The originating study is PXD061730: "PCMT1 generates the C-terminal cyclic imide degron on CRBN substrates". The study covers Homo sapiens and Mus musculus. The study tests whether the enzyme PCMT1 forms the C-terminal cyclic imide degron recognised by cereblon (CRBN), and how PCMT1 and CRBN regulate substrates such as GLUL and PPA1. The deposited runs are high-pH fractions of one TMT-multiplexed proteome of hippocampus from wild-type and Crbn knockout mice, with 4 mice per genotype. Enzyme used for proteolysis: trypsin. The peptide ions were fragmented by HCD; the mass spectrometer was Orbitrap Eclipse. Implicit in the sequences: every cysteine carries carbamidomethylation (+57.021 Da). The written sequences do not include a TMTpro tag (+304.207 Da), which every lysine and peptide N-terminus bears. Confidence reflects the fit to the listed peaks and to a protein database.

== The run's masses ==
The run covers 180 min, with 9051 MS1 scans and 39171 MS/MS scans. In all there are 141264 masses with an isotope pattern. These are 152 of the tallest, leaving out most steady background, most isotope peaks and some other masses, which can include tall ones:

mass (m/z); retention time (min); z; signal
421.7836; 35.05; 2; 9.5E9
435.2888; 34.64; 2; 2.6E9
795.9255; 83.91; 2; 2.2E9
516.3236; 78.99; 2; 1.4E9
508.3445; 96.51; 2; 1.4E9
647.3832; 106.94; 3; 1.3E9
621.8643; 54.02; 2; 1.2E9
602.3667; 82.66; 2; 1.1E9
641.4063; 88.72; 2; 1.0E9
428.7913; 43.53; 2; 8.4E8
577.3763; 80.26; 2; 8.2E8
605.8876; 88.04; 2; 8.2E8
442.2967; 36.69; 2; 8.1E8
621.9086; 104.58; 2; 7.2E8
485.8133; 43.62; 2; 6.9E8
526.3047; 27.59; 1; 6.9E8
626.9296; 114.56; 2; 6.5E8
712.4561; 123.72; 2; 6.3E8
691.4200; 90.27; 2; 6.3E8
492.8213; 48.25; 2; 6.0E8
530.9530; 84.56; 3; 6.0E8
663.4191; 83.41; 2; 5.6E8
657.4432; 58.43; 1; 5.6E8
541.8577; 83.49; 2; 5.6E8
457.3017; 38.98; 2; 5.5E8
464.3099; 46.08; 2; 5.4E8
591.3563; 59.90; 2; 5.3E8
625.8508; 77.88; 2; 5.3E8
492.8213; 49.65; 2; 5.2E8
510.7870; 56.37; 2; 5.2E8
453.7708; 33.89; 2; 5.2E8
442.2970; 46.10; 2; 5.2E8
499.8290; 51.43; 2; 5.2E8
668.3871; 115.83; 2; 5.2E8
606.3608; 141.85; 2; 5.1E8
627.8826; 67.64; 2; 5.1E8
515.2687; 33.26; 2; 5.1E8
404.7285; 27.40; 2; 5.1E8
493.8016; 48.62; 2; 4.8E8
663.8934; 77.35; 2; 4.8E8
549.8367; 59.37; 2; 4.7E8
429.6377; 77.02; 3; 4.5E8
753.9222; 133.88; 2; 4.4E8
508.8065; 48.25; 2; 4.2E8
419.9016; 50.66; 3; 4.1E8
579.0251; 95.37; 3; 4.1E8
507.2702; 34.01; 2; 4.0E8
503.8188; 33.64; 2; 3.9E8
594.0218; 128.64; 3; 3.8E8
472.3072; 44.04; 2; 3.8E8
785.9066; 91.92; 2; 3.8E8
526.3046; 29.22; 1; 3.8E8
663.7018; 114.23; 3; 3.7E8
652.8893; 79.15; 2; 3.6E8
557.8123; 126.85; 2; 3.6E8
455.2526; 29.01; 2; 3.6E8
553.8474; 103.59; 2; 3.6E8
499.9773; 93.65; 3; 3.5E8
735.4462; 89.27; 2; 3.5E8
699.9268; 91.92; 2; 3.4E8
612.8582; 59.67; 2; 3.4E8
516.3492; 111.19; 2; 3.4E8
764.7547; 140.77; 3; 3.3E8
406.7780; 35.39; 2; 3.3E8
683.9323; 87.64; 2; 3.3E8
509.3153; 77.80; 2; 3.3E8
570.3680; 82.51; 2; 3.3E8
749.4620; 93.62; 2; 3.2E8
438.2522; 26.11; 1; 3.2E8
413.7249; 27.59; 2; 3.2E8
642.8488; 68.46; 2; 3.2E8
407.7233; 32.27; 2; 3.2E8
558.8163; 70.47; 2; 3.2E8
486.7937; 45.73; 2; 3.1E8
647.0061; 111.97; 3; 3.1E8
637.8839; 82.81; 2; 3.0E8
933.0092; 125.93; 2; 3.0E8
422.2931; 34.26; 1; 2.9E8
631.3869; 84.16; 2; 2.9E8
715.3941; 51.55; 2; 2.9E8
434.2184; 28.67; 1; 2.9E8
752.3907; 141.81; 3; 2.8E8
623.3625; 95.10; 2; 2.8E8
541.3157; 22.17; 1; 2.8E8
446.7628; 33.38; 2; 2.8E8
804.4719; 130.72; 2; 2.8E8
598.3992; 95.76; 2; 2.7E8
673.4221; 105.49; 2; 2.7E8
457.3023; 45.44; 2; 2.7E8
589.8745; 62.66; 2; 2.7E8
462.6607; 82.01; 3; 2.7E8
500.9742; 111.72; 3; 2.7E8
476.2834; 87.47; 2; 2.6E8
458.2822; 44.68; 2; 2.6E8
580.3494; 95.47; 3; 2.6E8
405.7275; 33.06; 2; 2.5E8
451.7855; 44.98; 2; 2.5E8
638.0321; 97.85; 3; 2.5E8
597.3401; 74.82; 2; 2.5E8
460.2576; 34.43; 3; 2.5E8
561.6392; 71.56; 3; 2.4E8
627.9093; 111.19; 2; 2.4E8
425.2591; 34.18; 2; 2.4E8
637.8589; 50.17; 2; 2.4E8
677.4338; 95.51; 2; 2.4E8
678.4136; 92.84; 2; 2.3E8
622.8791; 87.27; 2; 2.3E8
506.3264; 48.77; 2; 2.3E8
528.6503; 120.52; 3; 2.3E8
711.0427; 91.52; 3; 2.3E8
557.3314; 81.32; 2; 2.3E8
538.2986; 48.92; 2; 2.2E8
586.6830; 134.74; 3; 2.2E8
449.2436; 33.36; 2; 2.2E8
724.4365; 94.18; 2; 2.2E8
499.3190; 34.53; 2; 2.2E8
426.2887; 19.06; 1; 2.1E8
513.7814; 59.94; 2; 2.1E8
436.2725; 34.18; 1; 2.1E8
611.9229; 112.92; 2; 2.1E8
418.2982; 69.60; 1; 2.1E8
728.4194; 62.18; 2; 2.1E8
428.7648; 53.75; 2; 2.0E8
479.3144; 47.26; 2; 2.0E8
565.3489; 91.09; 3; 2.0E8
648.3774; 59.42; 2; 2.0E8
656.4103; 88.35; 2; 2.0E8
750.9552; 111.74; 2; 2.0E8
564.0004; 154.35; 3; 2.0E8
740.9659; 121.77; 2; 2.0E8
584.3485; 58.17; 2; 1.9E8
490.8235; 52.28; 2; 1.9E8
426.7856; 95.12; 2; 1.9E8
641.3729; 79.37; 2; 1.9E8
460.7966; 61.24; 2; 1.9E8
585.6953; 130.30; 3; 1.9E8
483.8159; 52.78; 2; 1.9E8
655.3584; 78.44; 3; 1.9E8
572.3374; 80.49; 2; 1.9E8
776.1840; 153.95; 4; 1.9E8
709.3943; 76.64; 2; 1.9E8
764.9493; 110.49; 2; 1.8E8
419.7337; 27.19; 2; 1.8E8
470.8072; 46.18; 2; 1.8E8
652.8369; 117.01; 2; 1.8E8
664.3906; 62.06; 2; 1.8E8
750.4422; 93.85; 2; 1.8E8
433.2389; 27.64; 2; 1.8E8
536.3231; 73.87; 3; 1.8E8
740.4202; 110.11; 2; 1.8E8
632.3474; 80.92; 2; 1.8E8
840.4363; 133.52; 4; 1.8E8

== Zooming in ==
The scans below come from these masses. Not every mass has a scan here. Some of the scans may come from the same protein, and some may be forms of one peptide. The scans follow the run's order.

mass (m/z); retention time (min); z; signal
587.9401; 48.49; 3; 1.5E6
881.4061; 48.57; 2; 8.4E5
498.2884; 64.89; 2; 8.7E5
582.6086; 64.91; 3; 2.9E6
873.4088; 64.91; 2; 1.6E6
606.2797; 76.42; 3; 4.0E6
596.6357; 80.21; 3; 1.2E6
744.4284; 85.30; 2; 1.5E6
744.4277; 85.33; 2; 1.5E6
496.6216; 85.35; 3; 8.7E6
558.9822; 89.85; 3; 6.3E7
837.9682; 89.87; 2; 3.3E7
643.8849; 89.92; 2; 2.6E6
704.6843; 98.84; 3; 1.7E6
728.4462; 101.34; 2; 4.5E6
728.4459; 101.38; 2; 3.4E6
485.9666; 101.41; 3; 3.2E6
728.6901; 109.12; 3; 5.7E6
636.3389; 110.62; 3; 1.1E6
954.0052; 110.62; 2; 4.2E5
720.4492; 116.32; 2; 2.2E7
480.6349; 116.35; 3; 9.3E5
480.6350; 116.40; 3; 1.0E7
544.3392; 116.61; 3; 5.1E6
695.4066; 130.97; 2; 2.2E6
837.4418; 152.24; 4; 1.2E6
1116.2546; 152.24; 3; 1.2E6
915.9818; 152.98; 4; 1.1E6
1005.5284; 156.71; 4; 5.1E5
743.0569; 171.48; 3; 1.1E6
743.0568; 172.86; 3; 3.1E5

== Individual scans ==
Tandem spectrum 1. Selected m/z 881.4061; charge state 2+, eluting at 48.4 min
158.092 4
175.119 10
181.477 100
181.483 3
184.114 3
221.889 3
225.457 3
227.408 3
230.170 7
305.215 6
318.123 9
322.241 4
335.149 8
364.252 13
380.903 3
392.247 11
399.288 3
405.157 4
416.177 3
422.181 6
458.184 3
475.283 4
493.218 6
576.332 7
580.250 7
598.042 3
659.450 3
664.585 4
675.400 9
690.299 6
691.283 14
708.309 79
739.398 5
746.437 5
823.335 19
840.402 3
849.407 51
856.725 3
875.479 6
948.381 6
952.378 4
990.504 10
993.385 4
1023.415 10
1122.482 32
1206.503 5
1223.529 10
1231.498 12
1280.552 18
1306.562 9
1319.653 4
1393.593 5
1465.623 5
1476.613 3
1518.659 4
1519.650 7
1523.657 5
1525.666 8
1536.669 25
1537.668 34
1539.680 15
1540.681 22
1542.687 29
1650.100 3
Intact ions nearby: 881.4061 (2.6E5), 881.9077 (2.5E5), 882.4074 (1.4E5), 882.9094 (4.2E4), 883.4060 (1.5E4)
Putative peptide: SM[+15.9949]TVAEDQSASCR (99%)
Protein: Microtubule-associated protein (Map4, E9PZ43)
Assigned peaks: 708.309 y6+, 849.407 prec-CH4SO++, 1122.482 y10+, 823.335 y7+, 691.283 y6-NH3+, 364.252 a1+, 392.247 b1+, 990.504 b7-CH4SO+, 175.119 y1+, 1223.529 y11+, 1023.415 y9+, 318.123 y2-NH3+, 1306.562 y12-CH4SO+, 675.400 b4-CH4SO+, 335.149 y2+, 576.332 b3-CH4SO+, 580.250 y5+, 690.299 y6-H2O+, 422.181 y3+, 493.218 y4+, 875.479 b6-CH4SO+, 305.215 tag ion, 746.437 b5-CH4SO+, 739.398 b4+, 1206.503 y11-NH3+, 158.092 y1-NH3+, 405.157 y3-NH3+, 475.283 b2-CH4SO+, 952.378 y8+

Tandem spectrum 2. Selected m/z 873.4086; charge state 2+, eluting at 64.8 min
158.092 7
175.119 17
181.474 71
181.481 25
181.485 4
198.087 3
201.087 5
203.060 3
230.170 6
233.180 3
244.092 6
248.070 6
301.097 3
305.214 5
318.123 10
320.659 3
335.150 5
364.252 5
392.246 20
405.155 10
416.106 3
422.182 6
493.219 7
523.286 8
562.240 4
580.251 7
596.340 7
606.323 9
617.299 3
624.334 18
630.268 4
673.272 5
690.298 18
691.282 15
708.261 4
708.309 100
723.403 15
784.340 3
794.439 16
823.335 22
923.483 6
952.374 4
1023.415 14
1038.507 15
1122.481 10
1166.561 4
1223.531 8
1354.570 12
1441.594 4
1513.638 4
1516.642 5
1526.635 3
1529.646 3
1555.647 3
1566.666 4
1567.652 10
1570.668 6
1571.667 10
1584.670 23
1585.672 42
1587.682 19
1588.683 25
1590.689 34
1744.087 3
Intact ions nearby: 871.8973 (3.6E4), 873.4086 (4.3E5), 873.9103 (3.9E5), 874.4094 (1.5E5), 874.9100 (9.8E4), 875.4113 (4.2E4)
Against scan 1, this peptide measures about 16.00 Da lighter. The peaks in common include scan 1's y4+, y5+, y6+, y7+, y8+, y9+, y10+ and y11+. Moved by the same mass: that scan's b4+ to 723.403.
Putative peptide: SMTVAEDQSASCR (99%)
Protein: Microtubule-associated protein (Map4, E9PZ43)
Assigned peaks: 708.309 y6+, 823.335 y7+, 392.246 b1+, 624.334 b3+, 690.298 y6-H2O+, 175.119 y1+, 794.439 b5+, 723.403 b4+, 691.282 y6-NH3+, 1038.507 b7+, 1023.415 y9+, 1354.570 y12+, 1122.481 y10+, 318.123 y2-NH3+, 405.155 y3-NH3+, 606.323 b3-H2O+, 1223.531 y11+, 523.286 b2+, 580.251 y5+, 493.219 y4+, 158.092 y1-NH3+, 596.340 a3+, 248.070 int SC, 422.182 y3+, 244.092 int DQ, 923.483 b6+, 201.087 int AE, 305.214 tag ion, 364.252 a1+, 335.150 y2+, 562.240 y5-H2O+, 952.374 y8+, 1166.561 b8+

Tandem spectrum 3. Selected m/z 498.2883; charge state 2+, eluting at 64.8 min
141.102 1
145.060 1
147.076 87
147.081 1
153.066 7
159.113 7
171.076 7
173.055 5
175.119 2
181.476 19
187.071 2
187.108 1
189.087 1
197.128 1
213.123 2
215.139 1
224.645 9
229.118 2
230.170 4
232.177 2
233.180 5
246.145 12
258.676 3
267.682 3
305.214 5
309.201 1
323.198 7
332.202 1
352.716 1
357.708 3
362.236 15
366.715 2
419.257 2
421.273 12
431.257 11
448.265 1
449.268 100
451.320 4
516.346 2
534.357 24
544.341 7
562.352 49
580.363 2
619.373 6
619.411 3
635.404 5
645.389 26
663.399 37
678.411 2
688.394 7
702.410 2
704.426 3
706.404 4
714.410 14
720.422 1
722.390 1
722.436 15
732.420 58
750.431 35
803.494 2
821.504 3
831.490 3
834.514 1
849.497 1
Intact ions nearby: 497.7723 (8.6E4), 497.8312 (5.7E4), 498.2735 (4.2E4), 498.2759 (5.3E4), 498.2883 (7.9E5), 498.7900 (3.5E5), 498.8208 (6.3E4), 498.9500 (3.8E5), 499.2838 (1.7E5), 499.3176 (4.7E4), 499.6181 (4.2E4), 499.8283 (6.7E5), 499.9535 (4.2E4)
Putative peptide: GSITSVQ (99%)
Protein: ATP synthase F(1) complex catalytic subunit beta, mitochondrial (Atp5f1b, P56480)
Assigned peaks: 449.268 b2+, 147.076 y1+, 732.420 b5-H2O+, 562.352 b3+, 663.399 b4+, 750.431 b5+, 645.389 b4-H2O+, 534.357 a3+, 362.236 b1+, 722.436 a5+, 246.145 y2+, 421.273 a2+, 431.257 b2-H2O+, 159.113 int SV-CO, 544.341 b3-H2O+, 171.076 int TS-H2O, 305.214 tag ion, 635.404 a4+, 821.504 a6+, 831.490 b6-H2O+, 229.118 y2-NH3+, 849.497 b6+, 187.108 int SV, 215.139 int IT, 197.128 int IT-H2O, 189.087 int TS

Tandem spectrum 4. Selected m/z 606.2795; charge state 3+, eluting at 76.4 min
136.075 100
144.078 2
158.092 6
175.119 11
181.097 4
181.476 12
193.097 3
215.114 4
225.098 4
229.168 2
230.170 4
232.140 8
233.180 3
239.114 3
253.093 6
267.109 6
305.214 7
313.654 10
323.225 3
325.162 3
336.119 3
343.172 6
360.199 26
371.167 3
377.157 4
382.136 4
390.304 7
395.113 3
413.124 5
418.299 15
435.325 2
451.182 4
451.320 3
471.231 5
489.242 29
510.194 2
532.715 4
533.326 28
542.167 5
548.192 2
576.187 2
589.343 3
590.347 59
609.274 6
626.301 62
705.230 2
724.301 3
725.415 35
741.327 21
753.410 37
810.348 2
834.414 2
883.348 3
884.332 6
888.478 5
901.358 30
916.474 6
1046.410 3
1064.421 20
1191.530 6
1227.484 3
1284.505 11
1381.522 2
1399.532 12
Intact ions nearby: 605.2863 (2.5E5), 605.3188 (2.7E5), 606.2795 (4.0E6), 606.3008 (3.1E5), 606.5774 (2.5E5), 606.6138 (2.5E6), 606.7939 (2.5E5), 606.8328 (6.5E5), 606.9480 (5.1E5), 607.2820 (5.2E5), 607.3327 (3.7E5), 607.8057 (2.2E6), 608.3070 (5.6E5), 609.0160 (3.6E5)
Putative peptide: LDGYYCDHEQGR (99%)
Protein: Disintegrin and metalloproteinase domain-containing protein 11 (Adam11, Q9R1V4)
Assigned peaks: 136.075 Imm-Y, 626.301 y5+, 590.347 b3+, 753.410 b4+, 725.415 a4+, 901.358 y7+, 489.242 y4+, 533.326 b2+, 360.199 y3+, 741.327 y6+, 1064.421 y8+, 418.299 b1+, 1399.532 y11+, 175.119 y1+, 1284.505 y10+, 313.654 y5++, 232.140 y2+, 390.304 a1+, 305.214 tag ion, 267.109 int HE, 343.172 y3-NH3+, 916.474 b5+, 1191.530 b7+, 609.274 y5-NH3+, 884.332 y7-NH3+, 253.093 int DH, 158.092 y1-NH3+, 542.167 int CDHE, 413.124 int CDH, 471.231 y4-H2O+, 888.478 a5+, 451.182 y7++, 225.098 int DH-CO, 382.136 int DHE, 215.114 y2-NH3+, 532.715 y8++, 1227.484 y9+, 883.348 y7-H2O+, 724.301 y6-NH3+, 239.114 int HE-CO, 371.167 y6++, 1046.410 y8-H2O+, 336.119 int DGY, 510.194 int DHEQ, 1381.522 y11-H2O+, 576.187 int YCDH

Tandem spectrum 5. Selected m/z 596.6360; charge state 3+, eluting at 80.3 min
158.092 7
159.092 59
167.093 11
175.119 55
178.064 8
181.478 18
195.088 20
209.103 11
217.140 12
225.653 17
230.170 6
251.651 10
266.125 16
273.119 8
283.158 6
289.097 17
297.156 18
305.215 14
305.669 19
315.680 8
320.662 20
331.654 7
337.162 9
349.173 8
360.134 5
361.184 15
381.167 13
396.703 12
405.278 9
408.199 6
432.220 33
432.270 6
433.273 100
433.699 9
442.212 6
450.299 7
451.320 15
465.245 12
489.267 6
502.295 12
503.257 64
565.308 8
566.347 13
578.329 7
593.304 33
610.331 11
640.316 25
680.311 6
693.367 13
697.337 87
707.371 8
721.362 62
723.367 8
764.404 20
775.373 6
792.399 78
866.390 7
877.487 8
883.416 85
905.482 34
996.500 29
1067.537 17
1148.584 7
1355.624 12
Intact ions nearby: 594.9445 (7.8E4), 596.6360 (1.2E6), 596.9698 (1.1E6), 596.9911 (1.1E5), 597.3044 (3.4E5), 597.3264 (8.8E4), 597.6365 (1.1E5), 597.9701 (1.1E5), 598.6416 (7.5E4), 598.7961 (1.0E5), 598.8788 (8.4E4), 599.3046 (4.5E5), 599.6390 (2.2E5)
Putative peptide: QCQALWGHAAADR (99%)
Protein: Disintegrin and metalloproteinase domain-containing protein 11 (Adam11, Q9R1V4)
Assigned peaks: 433.273 b1+, 697.337 y7+, 883.416 y8+, 792.399 b4+, 503.257 y5+, 721.362 b3+, 159.092 Imm-W, 175.119 y1+, 905.482 b5+, 432.220 y4+, 593.304 b2+, 996.500 y9+, 640.316 y6+, 320.662 y6++, 195.088 int GH, 764.404 a4+, 1067.537 y10+, 289.097 int CQ, 266.125 int GHA, 361.184 y3+, 305.215 tag ion, 381.167 int WGH, 693.367 a3+, 1355.624 y12+, 209.103 int HA, 167.093 int GH-CO, 405.278 a1+, 337.162 int GHAA, 433.699 y8-NH3++, 877.487 a5+, 273.119 y2-NH3+, 565.308 a2+, 349.173 y7++, 158.092 y1-NH3+, 1148.584 b7+, 866.390 y8-NH3+, 442.212 y8++, 680.311 y7-NH3+, 775.373 b4-NH3+, 360.134 int CQA

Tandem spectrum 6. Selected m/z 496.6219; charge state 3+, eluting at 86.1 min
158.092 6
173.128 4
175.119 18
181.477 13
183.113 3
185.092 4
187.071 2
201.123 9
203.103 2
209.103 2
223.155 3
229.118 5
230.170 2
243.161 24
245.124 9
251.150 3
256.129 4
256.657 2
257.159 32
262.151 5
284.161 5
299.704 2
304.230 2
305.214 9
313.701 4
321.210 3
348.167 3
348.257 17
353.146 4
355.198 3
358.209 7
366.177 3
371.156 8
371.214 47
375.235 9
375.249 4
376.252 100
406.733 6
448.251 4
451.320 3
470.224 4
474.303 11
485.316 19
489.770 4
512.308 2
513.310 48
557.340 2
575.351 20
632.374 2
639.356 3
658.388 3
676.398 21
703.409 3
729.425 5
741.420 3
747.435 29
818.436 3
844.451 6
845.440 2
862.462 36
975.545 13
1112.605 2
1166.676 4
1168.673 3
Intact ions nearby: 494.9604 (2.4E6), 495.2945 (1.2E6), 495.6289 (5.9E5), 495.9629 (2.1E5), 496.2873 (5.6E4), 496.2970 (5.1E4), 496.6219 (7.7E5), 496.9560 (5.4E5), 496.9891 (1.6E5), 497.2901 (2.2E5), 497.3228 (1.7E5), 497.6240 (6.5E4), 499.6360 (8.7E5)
Putative peptide: AHLDATTVLSR (99%)
Protein: ATP synthase F(1) complex catalytic subunit beta, mitochondrial (Atp5f1b, P56480)
Assigned peaks: 376.252 b1+, 513.310 b2+, 371.214 b4++, 862.462 y8+, 257.159 b2++, 747.435 y7+, 676.398 y6+, 575.351 y5+, 485.316 a2+, 175.119 y1+, 348.257 a1+, 975.545 y9+, 474.303 y4+, 245.124 y2-NH3+, 375.235 y3+, 201.123 int TV, 305.214 tag ion, 358.209 y3-NH3+, 844.451 y8-H2O+, 406.733 b5++, 158.092 y1-NH3+, 262.151 y2+, 729.425 y7-H2O+, 229.118 int LD, 173.128 int TV-CO, 313.701 b3++, 448.251 b6-H2O++, 185.092 int TT-H2O, 366.177 int HLD, 741.420 b4+, 183.113 int TV-H2O, 251.150 int HL, 223.155 int HL-CO, 658.388 y6-H2O+, 1112.605 y10+, 187.071 int DA, 557.340 y5-H2O+, 203.103 int TT, 845.440 y8-NH3+

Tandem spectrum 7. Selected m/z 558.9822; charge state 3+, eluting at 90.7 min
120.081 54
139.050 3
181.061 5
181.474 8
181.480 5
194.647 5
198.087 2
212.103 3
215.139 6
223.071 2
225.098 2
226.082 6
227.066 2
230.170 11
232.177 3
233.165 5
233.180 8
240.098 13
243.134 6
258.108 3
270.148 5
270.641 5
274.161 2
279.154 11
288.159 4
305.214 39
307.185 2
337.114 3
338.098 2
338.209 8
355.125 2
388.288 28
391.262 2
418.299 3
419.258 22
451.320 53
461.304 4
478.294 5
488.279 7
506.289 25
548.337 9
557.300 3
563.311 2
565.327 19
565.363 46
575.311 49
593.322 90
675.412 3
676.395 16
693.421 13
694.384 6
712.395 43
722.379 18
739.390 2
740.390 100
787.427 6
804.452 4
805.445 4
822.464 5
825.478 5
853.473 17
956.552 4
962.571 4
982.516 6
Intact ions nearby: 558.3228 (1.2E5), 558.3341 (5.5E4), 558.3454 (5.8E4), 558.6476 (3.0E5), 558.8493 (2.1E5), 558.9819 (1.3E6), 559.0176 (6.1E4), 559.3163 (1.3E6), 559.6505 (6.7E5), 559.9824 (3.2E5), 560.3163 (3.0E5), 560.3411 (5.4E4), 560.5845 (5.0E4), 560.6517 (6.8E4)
Putative peptide: NSSFLEQNK (99%)
Protein: Microtubule-associated protein (Map4, E9PZ43)
Assigned peaks: 740.390 b4+, 593.322 b3+, 120.081 Imm-F, 451.320 y1+, 575.311 b3-H2O+, 565.363 y2+, 712.395 a4+, 305.214 tag ion, 506.289 b2+, 419.258 b1+, 565.327 a3+, 722.379 b4-H2O+, 853.473 b5+, 676.395 y3-NH3+, 240.098 int EQ-H2O, 693.421 y3+, 548.337 y2-NH3+, 488.279 b2-H2O+, 243.134 int LE, 215.139 int LE-CO, 982.516 b6+, 822.464 y4+, 825.478 a5+, 478.294 a2+, 805.445 y4-NH3+, 804.452 y4-H2O+, 675.412 y3-H2O+, 258.108 int EQ, 391.262 a1+

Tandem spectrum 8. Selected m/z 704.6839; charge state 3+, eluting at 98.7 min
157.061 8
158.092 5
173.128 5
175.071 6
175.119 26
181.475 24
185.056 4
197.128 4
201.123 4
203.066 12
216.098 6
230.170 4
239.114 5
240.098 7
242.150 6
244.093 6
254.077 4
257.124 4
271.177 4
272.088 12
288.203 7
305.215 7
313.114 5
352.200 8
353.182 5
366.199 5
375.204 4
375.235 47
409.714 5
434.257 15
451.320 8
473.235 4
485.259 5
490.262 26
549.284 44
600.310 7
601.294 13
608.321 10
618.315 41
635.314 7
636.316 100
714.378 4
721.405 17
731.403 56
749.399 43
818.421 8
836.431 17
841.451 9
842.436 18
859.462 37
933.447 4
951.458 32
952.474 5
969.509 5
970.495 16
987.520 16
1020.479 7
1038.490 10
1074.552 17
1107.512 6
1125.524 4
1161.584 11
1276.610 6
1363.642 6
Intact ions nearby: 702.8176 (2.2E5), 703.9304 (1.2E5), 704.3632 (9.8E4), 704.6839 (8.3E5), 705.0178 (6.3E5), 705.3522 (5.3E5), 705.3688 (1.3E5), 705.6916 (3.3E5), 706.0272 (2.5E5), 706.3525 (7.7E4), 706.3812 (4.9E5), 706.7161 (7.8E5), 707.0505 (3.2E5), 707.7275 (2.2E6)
Putative peptide: EDSLSDSSQQLQDSLR (99%)
Protein: ELKS/Rab6-interacting/CAST family member 1 (Erc1, Q99MI1)
Assigned peaks: 636.316 b3+, 731.403 y6+, 375.235 y3+, 549.284 b2+, 749.399 b4+, 618.315 y5+, 859.462 y7+, 951.458 b6+, 490.262 y4+, 175.119 y1+, 842.436 y7-NH3+, 1074.552 y9+, 721.405 a4+, 836.431 b5+, 970.495 y8-NH3+, 987.520 y8+, 434.257 b1+, 601.294 y5-NH3+, 203.066 int DS, 1161.584 y10+, 608.321 a3+, 1038.490 b7+, 841.451 y7-H2O+, 818.421 b5-H2O+, 157.061 int SS-H2O, 288.203 y2+, 600.310 y5-H2O+, 305.215 tag ion, 1020.479 b7-H2O+, 216.098 int SQ, 175.071 int SS, 1107.512 b8-H2O+, 244.093 int QD, 1363.642 y12+, 242.150 int QL, 1276.610 y11+, 485.259 y8-H2O++, 173.128 int SL-CO, 969.509 y8-H2O+, 158.092 y1-NH3+, 257.124 int QQ, 201.123 int SL, 185.056 int DS-H2O, 933.447 b6-H2O+, 1125.524 b8+, 473.235 y4-NH3+, 271.177 y2-NH3+, 714.378 y6-NH3+

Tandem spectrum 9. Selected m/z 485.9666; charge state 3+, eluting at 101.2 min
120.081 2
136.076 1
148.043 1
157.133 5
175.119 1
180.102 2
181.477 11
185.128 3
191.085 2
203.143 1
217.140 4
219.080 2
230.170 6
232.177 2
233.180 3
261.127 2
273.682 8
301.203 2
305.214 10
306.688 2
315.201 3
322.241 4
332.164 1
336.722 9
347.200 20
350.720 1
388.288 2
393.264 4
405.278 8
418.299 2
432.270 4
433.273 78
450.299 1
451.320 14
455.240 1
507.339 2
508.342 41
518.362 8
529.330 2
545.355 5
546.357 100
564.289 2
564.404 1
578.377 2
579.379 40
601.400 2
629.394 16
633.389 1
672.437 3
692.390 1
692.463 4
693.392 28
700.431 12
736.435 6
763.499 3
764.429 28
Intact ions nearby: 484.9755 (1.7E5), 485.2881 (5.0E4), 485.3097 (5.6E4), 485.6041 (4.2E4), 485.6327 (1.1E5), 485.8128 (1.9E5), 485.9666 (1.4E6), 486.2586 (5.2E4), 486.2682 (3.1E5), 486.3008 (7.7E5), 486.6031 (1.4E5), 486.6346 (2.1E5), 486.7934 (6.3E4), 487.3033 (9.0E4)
Putative peptide: QLM[+15.9949]ALAGK (99%)
Protein: Microtubule-associated protein (Map4, E9PZ43)
Assigned peaks: 546.357 b2+, 433.273 b1+, 508.342 y2+, 579.379 y3+, 764.429 b4+, 693.392 b3+, 629.394 b3-CH4SO+, 451.320 y1+, 700.431 b4-CH4SO+, 305.214 tag ion, 518.362 a2+, 405.278 a1+, 736.435 a4+, 157.133 int AL-CO, 692.463 y4+, 185.128 int AL, 763.499 y5+, 529.330 b2-NH3+, 219.080 int M[+15.9949]A, 261.127 int LM[+15.9949], 191.085 int M[+15.9949]A-CO, 332.164 int LM[+15.9949]A

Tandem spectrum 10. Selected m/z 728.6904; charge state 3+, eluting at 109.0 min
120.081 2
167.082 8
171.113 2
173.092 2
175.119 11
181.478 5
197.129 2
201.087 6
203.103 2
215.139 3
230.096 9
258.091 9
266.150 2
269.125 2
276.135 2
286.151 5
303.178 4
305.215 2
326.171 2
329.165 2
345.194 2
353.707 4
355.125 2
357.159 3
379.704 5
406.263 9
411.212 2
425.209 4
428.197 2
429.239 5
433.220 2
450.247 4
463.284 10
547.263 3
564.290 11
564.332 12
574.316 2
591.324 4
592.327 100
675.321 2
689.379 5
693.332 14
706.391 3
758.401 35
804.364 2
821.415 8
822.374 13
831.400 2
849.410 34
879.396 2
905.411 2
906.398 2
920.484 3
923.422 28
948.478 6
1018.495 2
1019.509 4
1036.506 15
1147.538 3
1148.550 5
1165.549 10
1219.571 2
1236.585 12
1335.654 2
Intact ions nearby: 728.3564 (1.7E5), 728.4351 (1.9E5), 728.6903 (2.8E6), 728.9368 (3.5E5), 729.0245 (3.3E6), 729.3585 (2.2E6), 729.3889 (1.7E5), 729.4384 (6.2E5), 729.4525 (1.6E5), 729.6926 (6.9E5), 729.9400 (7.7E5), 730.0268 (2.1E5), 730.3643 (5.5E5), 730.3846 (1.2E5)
Putative peptide: TGEPCVAELTEENFQR (99%)
Protein: ELKS/Rab6-interacting/CAST family member 1 (Erc1, Q99MI1)
Assigned peaks: 592.327 b3+, 849.410 b5+, 923.422 y7+, 1036.506 y8+, 693.332 y5+, 822.374 y6+, 1236.585 y10+, 564.332 a3+, 564.290 y4+, 175.119 y1+, 1165.549 y9+, 463.284 b2+, 230.096 int PC-CO, 406.263 b1+, 258.091 int PC, 821.415 a5+, 948.478 b6+, 201.087 int AE, 1148.550 b8+, 286.151 y2-NH3+, 689.379 b4+, 1019.509 b7+, 450.247 y3+, 303.178 y2+, 547.263 y4-NH3+, 1147.538 y9-H2O+, 215.139 int LT, 920.484 a6+, 357.159 int PCV, 1335.654 y11+, 120.081 Imm-F, 173.092 int AE-CO, 433.220 y3-NH3+, 804.364 y6-H2O+, 574.316 b3-H2O+, 171.113 int VA, 675.321 y5-H2O+, 906.398 y7-NH3+, 197.129 int LT-H2O, 1018.495 y8-H2O+, 428.197 int PCVA, 831.400 b5-H2O+, 905.411 y7-H2O+, 305.215 tag ion, 276.135 int FQ

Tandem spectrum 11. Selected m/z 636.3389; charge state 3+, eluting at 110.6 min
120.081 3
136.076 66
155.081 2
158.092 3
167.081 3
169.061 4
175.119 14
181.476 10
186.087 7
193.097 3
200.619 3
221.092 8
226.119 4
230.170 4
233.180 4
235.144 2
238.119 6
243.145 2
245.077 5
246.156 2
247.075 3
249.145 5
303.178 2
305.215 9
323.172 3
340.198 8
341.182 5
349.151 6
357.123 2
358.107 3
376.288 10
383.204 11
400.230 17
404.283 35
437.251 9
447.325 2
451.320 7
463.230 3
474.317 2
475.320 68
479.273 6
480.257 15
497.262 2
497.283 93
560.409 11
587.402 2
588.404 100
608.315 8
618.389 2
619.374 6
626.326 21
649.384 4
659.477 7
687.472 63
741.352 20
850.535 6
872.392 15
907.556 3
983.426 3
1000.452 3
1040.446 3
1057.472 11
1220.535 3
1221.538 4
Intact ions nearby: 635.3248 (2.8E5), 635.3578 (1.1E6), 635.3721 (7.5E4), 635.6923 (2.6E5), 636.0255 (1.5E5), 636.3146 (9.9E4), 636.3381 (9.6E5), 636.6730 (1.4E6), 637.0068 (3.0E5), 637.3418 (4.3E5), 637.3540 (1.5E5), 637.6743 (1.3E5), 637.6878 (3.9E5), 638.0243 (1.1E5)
Putative peptide: VALVYGQMN[+0.9840]EPPGAR (99%)
Protein: ATP synthase F(1) complex catalytic subunit beta, mitochondrial (Atp5f1b, P56480)
Assigned peaks: 588.404 b3+, 497.283 y5+, 475.320 b2+, 136.076 Imm-Y, 687.472 b4+, 404.283 b1+, 626.326 y6+, 741.352 y7+, 400.230 y4+, 872.392 y8+, 480.257 y5-NH3+, 175.119 y1+, 383.204 y4-NH3+, 560.409 a3+, 1057.472 y10+, 376.288 a1+, 305.215 tag ion, 608.315 y6-H2O+, 221.092 int YG, 186.087 int GQ, 659.477 a4+, 850.535 b5+, 349.151 int YGQ, 249.145 y5++, 245.077 int N[+0.9840]E, 226.119 int PGA, 1221.538 y11+ isotope, 158.092 y1-NH3+, 1220.535 y11+, 323.172 int PPGA, 1040.446 y10-NH3+, 907.556 b6+, 247.075 int MN[+0.9840], 1000.452 y9+, 983.426 y9-NH3+, 193.097 int YG-CO, 200.619 y4++, 303.178 y3+, 447.325 a2+, 155.081 int PG, 246.156 y2+

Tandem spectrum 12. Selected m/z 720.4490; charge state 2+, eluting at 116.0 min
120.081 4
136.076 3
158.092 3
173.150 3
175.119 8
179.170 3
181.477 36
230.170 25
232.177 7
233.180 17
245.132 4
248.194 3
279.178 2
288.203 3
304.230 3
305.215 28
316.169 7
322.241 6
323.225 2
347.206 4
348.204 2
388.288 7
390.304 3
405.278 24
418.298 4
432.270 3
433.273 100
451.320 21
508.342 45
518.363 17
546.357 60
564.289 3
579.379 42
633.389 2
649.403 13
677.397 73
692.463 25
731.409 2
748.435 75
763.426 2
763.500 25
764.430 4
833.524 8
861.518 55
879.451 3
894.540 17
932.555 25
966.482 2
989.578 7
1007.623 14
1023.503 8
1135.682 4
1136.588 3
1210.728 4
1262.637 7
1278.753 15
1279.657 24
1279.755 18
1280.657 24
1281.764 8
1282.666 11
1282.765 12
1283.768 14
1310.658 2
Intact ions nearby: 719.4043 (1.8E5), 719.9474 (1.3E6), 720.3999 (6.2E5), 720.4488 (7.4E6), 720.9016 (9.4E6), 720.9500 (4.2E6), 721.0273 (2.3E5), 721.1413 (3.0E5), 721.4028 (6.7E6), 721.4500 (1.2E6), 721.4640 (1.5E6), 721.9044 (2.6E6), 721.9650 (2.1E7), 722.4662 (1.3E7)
Against scan 9, the neutral mass is about 15.99 Da lighter. The peaks in common include scan 9's b1+, b2+, y1+, y2+, y3+, y4+ and y5+. Shifted by that mass: that scan's b3+ to 677.397, b4+ to 748.435.
Putative peptide: QLMALAGK (99%)
Protein: Microtubule-associated protein (Map4, E9PZ43)
Assigned peaks: 433.273 b1+, 748.435 b4+, 677.397 b3+, 546.357 b2+, 861.518 b5+, 508.342 y2+, 579.379 y3+, 305.215 tag ion, 692.463 y4+, 932.555 b6+, 763.500 y5+, 405.278 a1+, 451.320 y1+, 894.540 y6+, 518.363 a2+, 1007.623 y7+, 649.403 a3+, 833.524 a5+, 989.578 b7+, 316.169 int LMA, 245.132 int LM, 731.409 b4-NH3+
Probably co-isolated: LGSAMIGGFAGR (2+, m/z 720.90): 175.119 y1+, 564.289 y6+, 633.389 b4+, 764.430 b5+, 879.451 y9+, 966.482 y10+, 1023.503 y11+

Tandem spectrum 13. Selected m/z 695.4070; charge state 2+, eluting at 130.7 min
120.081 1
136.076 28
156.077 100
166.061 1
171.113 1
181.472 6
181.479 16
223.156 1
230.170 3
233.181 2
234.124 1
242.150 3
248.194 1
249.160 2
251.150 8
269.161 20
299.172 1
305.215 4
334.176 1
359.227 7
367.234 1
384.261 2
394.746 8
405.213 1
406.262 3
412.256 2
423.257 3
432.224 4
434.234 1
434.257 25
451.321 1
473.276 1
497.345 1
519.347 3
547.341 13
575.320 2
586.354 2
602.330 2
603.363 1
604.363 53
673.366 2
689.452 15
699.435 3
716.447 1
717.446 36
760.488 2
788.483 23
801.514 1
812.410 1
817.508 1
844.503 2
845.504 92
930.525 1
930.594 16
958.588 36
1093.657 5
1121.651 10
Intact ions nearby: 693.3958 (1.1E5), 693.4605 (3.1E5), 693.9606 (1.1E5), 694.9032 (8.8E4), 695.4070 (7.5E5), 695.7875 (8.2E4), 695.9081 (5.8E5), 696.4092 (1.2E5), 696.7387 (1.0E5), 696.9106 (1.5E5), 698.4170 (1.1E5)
Putative peptide: ELGIAGLYLH (99%)
Protein: Microtubule-associated protein (Map4, E9PZ43)
Assigned peaks: 156.077 y1+, 845.504 b6+, 604.363 b3+, 717.446 b4+, 958.588 b7+, 136.076 Imm-Y, 434.257 b1+, 788.483 b5+, 269.161 y2+, 930.594 a7+, 689.452 a4+, 547.341 b2+, 1121.651 b8+, 251.150 y2-H2O+, 1093.657 a8+, 432.224 y3+, 305.215 tag ion, 699.435 b4-H2O+, 406.262 a1+, 242.150 int GIA, 519.347 a2+, 602.330 y5+, 760.488 a5+, 586.354 b3-H2O+, 673.366 y6+, 334.176 int GLY, 817.508 a6+, 405.213 int AGLY, 299.172 int GIAG, 171.113 int LG

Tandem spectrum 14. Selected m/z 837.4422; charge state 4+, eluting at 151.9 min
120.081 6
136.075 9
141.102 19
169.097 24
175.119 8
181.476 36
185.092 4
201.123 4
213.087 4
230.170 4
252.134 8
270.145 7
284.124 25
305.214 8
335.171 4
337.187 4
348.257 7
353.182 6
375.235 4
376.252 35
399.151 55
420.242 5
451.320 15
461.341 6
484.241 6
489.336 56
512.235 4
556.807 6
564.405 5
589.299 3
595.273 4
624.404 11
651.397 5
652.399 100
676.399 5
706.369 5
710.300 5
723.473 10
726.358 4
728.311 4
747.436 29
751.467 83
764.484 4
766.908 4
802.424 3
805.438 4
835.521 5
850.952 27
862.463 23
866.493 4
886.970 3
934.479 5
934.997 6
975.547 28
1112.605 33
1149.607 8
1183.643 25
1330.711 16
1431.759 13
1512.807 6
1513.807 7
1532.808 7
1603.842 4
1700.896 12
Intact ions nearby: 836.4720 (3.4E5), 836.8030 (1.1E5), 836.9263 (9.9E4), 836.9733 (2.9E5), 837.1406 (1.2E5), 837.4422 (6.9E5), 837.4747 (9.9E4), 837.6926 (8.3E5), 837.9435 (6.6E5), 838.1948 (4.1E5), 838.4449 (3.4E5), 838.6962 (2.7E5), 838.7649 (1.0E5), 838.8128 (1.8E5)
Relative to scan 6, this peptide measures about 1858.90 Da heavier. Shared peaks include that scan's b1+, y1+, y3+, y6+, y7+, y8+, y9+ and y10+.
Putative peptide: AIYVPADDLTDPAPATTFAHLDATTVLSR (99%)
Protein: ATP synthase F(1) complex catalytic subunit beta, mitochondrial (Atp5f1b, P56480)
Assigned peaks: 652.399 b3+, 751.467 b4+, 489.336 b2+, 399.151 int PADD, 376.252 b1+, 1112.605 y10+, 747.436 y7+, 975.547 y9+, 850.952 y16++, 284.124 int PAD, 1183.643 y11+, 169.097 int PA, 862.463 y8+, 141.102 int PA-CO, 1330.711 y12+, 1431.759 y13+, 1700.896 y16+, 624.404 a3+, 723.473 a4+, 136.075 Imm-Y, 305.214 tag ion, 252.134 int PAT-H2O, 1149.607 b8+, 175.119 y1+, 270.145 int PAT, 348.257 a1+, 1532.808 y14+, 934.997 y18++, 556.807 y10++, 461.341 a2+, 120.081 Imm-F, 676.399 y6+, 512.235 int PADDL, 201.123 int TV, 185.092 int DP-CO, 1603.842 y15+, 337.187 int PAPA, 766.908 y14++, 213.087 int DP, 375.235 y3+, 589.299 int PATTFA, 802.424 y15++

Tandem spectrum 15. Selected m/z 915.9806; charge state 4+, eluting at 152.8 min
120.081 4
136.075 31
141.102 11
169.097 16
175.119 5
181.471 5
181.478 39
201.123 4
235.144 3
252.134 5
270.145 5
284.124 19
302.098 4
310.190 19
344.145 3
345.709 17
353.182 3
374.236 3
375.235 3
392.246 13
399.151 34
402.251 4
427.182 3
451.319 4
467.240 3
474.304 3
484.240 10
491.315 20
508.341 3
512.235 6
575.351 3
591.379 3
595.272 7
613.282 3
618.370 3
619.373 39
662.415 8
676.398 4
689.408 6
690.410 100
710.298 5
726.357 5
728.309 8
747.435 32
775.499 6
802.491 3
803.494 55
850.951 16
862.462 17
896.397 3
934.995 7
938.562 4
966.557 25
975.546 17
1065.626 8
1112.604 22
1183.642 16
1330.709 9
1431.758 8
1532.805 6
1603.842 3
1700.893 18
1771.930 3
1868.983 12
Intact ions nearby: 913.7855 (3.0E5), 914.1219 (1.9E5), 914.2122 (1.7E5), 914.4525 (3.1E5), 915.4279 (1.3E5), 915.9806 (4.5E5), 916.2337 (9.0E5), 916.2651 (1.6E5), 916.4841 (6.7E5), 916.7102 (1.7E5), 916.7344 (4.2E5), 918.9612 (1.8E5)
Against scan 14, this peptide measures about 314.15 Da heavier. Shared peaks include scan 14's y11+, y12+, y13+, y14+, y15+, y16+, y16++ and y18++. Shifted by that mass: that scan's b1+ to 690.410 (b4+ here), b2+ to 803.494 (b5+ here), b3+ to 966.557 (b6+ here), b4+ to 1065.626 (b7+ here).
Putative peptide: SVQAIYVPADDLTDPAPATTFAHLDATTVLSR (99%)
Protein: ATP synthase F(1) complex catalytic subunit beta, mitochondrial (Atp5f1b, P56480)
Assigned peaks: 690.410 b4+, 803.494 b5+, 619.373 b3+, 399.151 int PADD, 747.435 y7+, 136.075 Imm-Y, 966.557 b6+, 1112.604 y10+, 491.315 b2+, 284.124 int PAD, 1700.893 y16+, 862.462 y8+, 975.546 y9+, 169.097 int PA, 1183.642 y11+, 850.951 y16++, 392.246 b1+, 1868.983 y18+, 141.102 int PA-CO, 1330.709 y12+, 662.415 a4+, 1065.626 b7+, 1431.758 y13+, 934.995 y18++, 775.499 a5+, 512.235 int PADDL, 1532.805 y14+, 175.119 y1+, 270.145 int PAT, 252.134 int PAT-H2O, 302.098 int ADD, 120.081 Imm-F, 676.398 y6+, 938.562 a6+, 201.123 int TV, 575.351 y5+, 1603.842 y15+, 591.379 a3+, 1771.930 y17+, 613.282 int PADDLT, 375.235 y3+, 474.304 y4+, 344.145 int DDL

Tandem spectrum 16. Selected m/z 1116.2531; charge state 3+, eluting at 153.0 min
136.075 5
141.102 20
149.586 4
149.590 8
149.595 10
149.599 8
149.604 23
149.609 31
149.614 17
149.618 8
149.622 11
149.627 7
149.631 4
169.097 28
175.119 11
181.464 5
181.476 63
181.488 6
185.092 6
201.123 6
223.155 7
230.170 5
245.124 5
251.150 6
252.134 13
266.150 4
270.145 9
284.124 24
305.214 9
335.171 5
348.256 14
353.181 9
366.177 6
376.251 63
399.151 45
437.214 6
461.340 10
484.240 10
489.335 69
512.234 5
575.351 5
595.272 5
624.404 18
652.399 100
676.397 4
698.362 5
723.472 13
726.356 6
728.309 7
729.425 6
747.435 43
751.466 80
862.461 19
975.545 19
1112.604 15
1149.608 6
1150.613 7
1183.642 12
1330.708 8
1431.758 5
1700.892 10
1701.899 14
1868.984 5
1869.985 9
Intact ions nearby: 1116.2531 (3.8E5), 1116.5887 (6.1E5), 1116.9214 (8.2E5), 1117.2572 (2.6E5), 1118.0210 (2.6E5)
The same neutral mass as scan 14, at another charge. Recurring here: that scan's y7+, y8+, y9+, y10+, y11+, y12+, y13+ and y16+.
Putative peptide: AIYVPADDLTDPAPATTFAHLDATTVLSR (99%)
Protein: ATP synthase F(1) complex catalytic subunit beta, mitochondrial (Atp5f1b, P56480)
Assigned peaks: 652.399 b3+, 751.466 b4+, 489.335 b2+, 376.251 b1+, 399.151 int PADD, 747.435 y7+, 169.097 int PA, 284.124 int PAD, 141.102 int PA-CO, 862.461 y8+, 975.545 y9+, 624.404 a3+, 1112.604 y10+, 1701.899 y16+ isotope, 348.256 a1+, 252.134 int PAT-H2O, 723.472 a4+, 1183.642 y11+, 175.119 y1+, 461.340 a2+, 1700.892 y16+, 270.145 int PAT, 305.214 tag ion, 1869.985 y18+ isotope, 1330.708 y12+, 1150.613 b8+ isotope, 223.155 int HL-CO, 201.123 int TV, 437.214 int AHLD, 1149.608 b8+, 251.150 int HL, 729.425 y7-H2O+, 366.177 int HLD, 1868.984 y18+, 136.075 Imm-Y, 575.351 y5+, 512.234 int PADDL, 245.124 y2-NH3+, 1431.758 y13+, 676.397 y6+, 266.150 int PAP

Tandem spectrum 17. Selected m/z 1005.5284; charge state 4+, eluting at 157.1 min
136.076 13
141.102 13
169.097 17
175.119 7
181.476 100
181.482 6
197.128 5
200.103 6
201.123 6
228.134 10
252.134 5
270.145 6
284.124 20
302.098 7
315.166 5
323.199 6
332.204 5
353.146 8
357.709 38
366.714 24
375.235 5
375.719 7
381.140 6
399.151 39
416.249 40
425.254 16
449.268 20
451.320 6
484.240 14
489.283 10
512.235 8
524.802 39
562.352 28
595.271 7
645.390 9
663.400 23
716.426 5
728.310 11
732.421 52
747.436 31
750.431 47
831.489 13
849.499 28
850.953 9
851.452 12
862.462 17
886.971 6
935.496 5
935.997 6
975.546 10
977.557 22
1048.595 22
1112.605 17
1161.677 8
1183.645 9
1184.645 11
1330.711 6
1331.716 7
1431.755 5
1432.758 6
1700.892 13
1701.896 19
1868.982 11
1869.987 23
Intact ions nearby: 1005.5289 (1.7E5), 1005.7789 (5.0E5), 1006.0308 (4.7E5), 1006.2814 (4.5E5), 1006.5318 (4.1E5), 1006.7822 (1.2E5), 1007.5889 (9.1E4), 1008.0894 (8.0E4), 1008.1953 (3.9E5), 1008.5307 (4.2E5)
Relative to scan 15, the neutral mass is about 358.19 Da heavier. Recurring here: scan 15's y9+, y10+, y11+, y12+, y13+, y16+, y16++ and y18+. Shifted by that mass: that scan's b1+ to 750.431 (b5+ here), b2+ to 849.499 (b6+ here), b3+ to 977.557 (b7+ here), b4+ to 1048.595 (b8+ here), b5+ to 1161.677 (b9+ here).
Putative peptide: GSITSVQAIYVPADDLTDPAPATTFAHLDATTVLSR (99%)
Protein: ATP synthase F(1) complex catalytic subunit beta, mitochondrial (Atp5f1b, P56480)
Assigned peaks: 732.421 b5-H2O+, 750.431 b5+, 399.151 int PADD, 747.436 y7+, 849.499 b6+, 562.352 b3+, 1869.987 y18+ isotope, 663.400 b4+, 1048.595 b8+, 977.557 b7+, 284.124 int PAD, 449.268 b2+, 1701.896 y16+ isotope, 169.097 int PA, 1112.605 y10+, 862.462 y8+, 136.076 Imm-Y, 1700.892 y16+, 141.102 int PA-CO, 831.489 b6-H2O+, 851.452 y16++ isotope, 1868.982 y18+, 1184.645 y11+ isotope, 228.134 int VQ, 975.546 y9+, 1183.645 y11+, 645.390 b4-H2O+, 850.953 y16++, 512.235 int PADDL, 1161.677 b9+, 1331.716 y12+ isotope, 302.098 int ADD, 175.119 y1+, 270.145 int PAT, 1330.711 y12+, 1432.758 y13+ isotope, 201.123 int SI, 200.103 int QA, 375.235 y3+, 252.134 int PAT-H2O, 1431.755 y13+, 315.166 int SVQ, 197.128 int VP

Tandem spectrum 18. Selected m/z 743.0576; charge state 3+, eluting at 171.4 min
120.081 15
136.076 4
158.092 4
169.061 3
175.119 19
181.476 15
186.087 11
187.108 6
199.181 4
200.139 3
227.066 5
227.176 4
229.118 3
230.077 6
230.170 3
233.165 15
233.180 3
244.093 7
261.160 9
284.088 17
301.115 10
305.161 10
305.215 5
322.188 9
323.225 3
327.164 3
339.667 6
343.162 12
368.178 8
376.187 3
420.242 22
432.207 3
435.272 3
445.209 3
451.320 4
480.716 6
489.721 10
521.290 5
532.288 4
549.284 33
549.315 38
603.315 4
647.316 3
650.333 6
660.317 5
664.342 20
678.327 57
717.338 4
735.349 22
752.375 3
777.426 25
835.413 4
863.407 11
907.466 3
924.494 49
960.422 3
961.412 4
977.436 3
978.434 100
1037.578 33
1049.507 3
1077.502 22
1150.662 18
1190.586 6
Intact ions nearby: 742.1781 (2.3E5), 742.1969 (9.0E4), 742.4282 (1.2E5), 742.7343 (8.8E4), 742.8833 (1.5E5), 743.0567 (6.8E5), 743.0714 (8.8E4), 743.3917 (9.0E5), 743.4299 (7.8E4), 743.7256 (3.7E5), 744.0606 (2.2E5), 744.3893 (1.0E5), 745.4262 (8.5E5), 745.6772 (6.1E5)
Putative peptide: DQ[+0.9840]EGQDVLLFIDNIFR (99%)
Protein: ATP synthase F(1) complex catalytic subunit beta, mitochondrial (Atp5f1b, P56480)
Assigned peaks: 978.434 b6+, 678.327 b3+, 924.494 y7+, 549.315 y4+, 549.284 b2+, 1037.578 y8+, 777.426 y6+, 1077.502 b7+, 735.349 b4+, 420.242 b1+, 664.342 y5+, 175.119 y1+, 1150.662 y9+, 120.081 Imm-F, 233.165 int LF-CO, 343.162 int QDV, 863.407 b5+, 186.087 int GQ, 305.161 y2-NH3+, 301.115 int GQD, 322.188 y2+, 261.160 int LF, 244.093 int QD, 1190.586 b8+, 650.333 a3+, 230.077 int DN, 305.215 tag ion, 660.317 b3-H2O+, 521.290 a2+, 532.288 y4-NH3+, 227.176 int LL, 199.181 int LL-CO, 158.092 y1-NH3+, 603.315 y15+++, 961.412 b6-NH3+, 717.338 b4-H2O+, 835.413 a5+, 376.187 int FID, 960.422 b6-H2O+, 435.272 y3+, 647.316 y5-NH3+, 229.118 int ID, 1049.507 a7+, 907.466 y7-NH3+

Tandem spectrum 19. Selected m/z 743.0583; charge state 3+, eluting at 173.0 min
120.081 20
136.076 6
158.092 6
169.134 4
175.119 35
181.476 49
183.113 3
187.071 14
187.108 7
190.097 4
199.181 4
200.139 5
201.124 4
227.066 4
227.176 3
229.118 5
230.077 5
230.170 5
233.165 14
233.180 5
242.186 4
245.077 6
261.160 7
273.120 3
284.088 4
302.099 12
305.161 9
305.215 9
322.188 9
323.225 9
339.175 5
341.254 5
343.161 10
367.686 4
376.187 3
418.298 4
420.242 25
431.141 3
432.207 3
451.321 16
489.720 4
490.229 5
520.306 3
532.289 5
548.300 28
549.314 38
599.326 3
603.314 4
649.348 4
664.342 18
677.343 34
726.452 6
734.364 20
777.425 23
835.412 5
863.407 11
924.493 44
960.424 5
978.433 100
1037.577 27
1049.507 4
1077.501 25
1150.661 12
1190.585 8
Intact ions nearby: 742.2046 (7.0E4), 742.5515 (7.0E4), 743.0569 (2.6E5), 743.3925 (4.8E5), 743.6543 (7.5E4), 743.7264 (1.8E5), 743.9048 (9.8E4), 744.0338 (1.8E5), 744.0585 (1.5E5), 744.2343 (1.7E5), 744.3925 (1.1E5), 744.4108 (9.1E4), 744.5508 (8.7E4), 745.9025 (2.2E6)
Same precursor as scan 18, but 2 min later. A modification may sit on another residue here, which would move the fragments between the two sites. Recurring here: that scan's y2+, y4+, y5+, y6+, y7+, y8+, y9+ and y15+++.
Putative peptide: DQEGQ[+0.9840]DVLLFIDNIFR (99%)
Protein: ATP synthase F(1) complex catalytic subunit beta, mitochondrial (Atp5f1b, P56480)
Assigned peaks: 978.433 b6+, 924.493 y7+, 549.314 y4+, 175.119 y1+, 677.343 b3+, 548.300 b2+, 1037.577 y8+, 420.242 b1+, 1077.501 b7+, 777.425 y6+, 734.364 b4+, 120.081 Imm-F, 664.342 y5+, 187.071 int EG, 233.165 int LF-CO, 302.099 int GQ[+0.9840]D, 1150.661 y9+, 863.407 b5+, 343.161 int IDN, 305.161 y2-NH3+, 305.215 tag ion, 322.188 y2+, 1190.585 b8+, 261.160 int LF, 158.092 y1-NH3+, 245.077 int Q[+0.9840]D, 490.229 int FIDN, 230.077 int DN, 532.289 y4-NH3+, 960.424 b6-H2O+, 835.412 a5+, 229.118 int ID, 199.181 int LL-CO, 1049.507 a7+, 201.124 int ID-CO, 649.348 a3+, 603.314 y15+++, 520.306 a2+, 376.187 int FID, 227.176 int LL, 431.141 int EGQ[+0.9840]D

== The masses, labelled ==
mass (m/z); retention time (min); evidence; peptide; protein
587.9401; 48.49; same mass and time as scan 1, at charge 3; SM[+15.9949]TVAEDQSASCR; Map4
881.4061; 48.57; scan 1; SM[+15.9949]TVAEDQSASCR; Map4
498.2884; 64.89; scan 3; GSITSVQ; Atp5f1b
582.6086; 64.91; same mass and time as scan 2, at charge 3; SMTVAEDQSASCR; Map4
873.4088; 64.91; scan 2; SMTVAEDQSASCR; Map4
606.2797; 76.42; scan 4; LDGYYCDHEQGR; Adam11
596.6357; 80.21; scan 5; QCQALWGHAAADR; Adam11
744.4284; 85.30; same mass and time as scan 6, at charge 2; AHLDATTVLSR; Atp5f1b
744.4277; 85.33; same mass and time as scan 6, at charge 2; AHLDATTVLSR; Atp5f1b
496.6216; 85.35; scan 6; AHLDATTVLSR; Atp5f1b
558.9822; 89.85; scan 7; NSSFLEQNK; Map4
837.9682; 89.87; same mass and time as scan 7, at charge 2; NSSFLEQNK; Map4
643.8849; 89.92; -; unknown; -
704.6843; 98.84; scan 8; EDSLSDSSQQLQDSLR; Erc1
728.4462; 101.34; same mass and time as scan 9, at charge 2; QLM[+15.9949]ALAGK; Map4
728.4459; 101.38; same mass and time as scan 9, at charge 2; QLM[+15.9949]ALAGK; Map4
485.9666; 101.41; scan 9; QLM[+15.9949]ALAGK; Map4
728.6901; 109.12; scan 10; TGEPCVAELTEENFQR; Erc1
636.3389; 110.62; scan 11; VALVYGQMN[+0.9840]EPPGAR; Atp5f1b
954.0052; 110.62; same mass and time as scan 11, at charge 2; VALVYGQMN[+0.9840]EPPGAR; Atp5f1b
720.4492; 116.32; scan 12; QLMALAGK; Map4
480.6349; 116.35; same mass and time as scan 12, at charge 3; QLMALAGK; Map4
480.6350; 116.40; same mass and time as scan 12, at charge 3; QLMALAGK; Map4
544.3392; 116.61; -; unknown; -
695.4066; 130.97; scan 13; ELGIAGLYLH; Map4
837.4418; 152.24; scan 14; AIYVPADDLTDPAPATTFAHLDATTVLSR; Atp5f1b
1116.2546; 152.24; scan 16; AIYVPADDLTDPAPATTFAHLDATTVLSR; Atp5f1b
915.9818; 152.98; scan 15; SVQAIYVPADDLTDPAPATTFAHLDATTVLSR; Atp5f1b
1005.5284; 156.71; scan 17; GSITSVQAIYVPADDLTDPAPATTFAHLDATTVLSR; Atp5f1b
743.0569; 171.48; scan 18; DQ[+0.9840]EGQDVLLFIDNIFR; Atp5f1b
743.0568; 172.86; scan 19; DQEGQ[+0.9840]DVLLFIDNIFR; Atp5f1b

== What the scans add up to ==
- Scans 1, 2, 7, 9, 12 and 13: 4 peptides of Microtubule-associated protein (Map4, E9PZ43). These scans cover residues 72-80, 352-364, 409-418 and 455-462 of its 933 residues.
- Scans 3, 6, 11, 14, 15, 16, 17, 18 and 19: 7 peptides of ATP synthase F(1) complex catalytic subunit beta, mitochondrial (Atp5f1b, P56480). These scans cover residues 265-279, 295-310 and 352-387 of its 529 residues.
- Scans 4 and 5: 2 peptides of Disintegrin and metalloproteinase domain-containing protein 11 (Adam11, Q9R1V4). These scans cover residues 534-545 and 557-569 of its 773 residues.
- Scans 8 and 10: 2 peptides of ELKS/Rab6-interacting/CAST family member 1 (Erc1, Q99MI1). These scans cover residues 254-269 and 822-837 of its 1120 residues.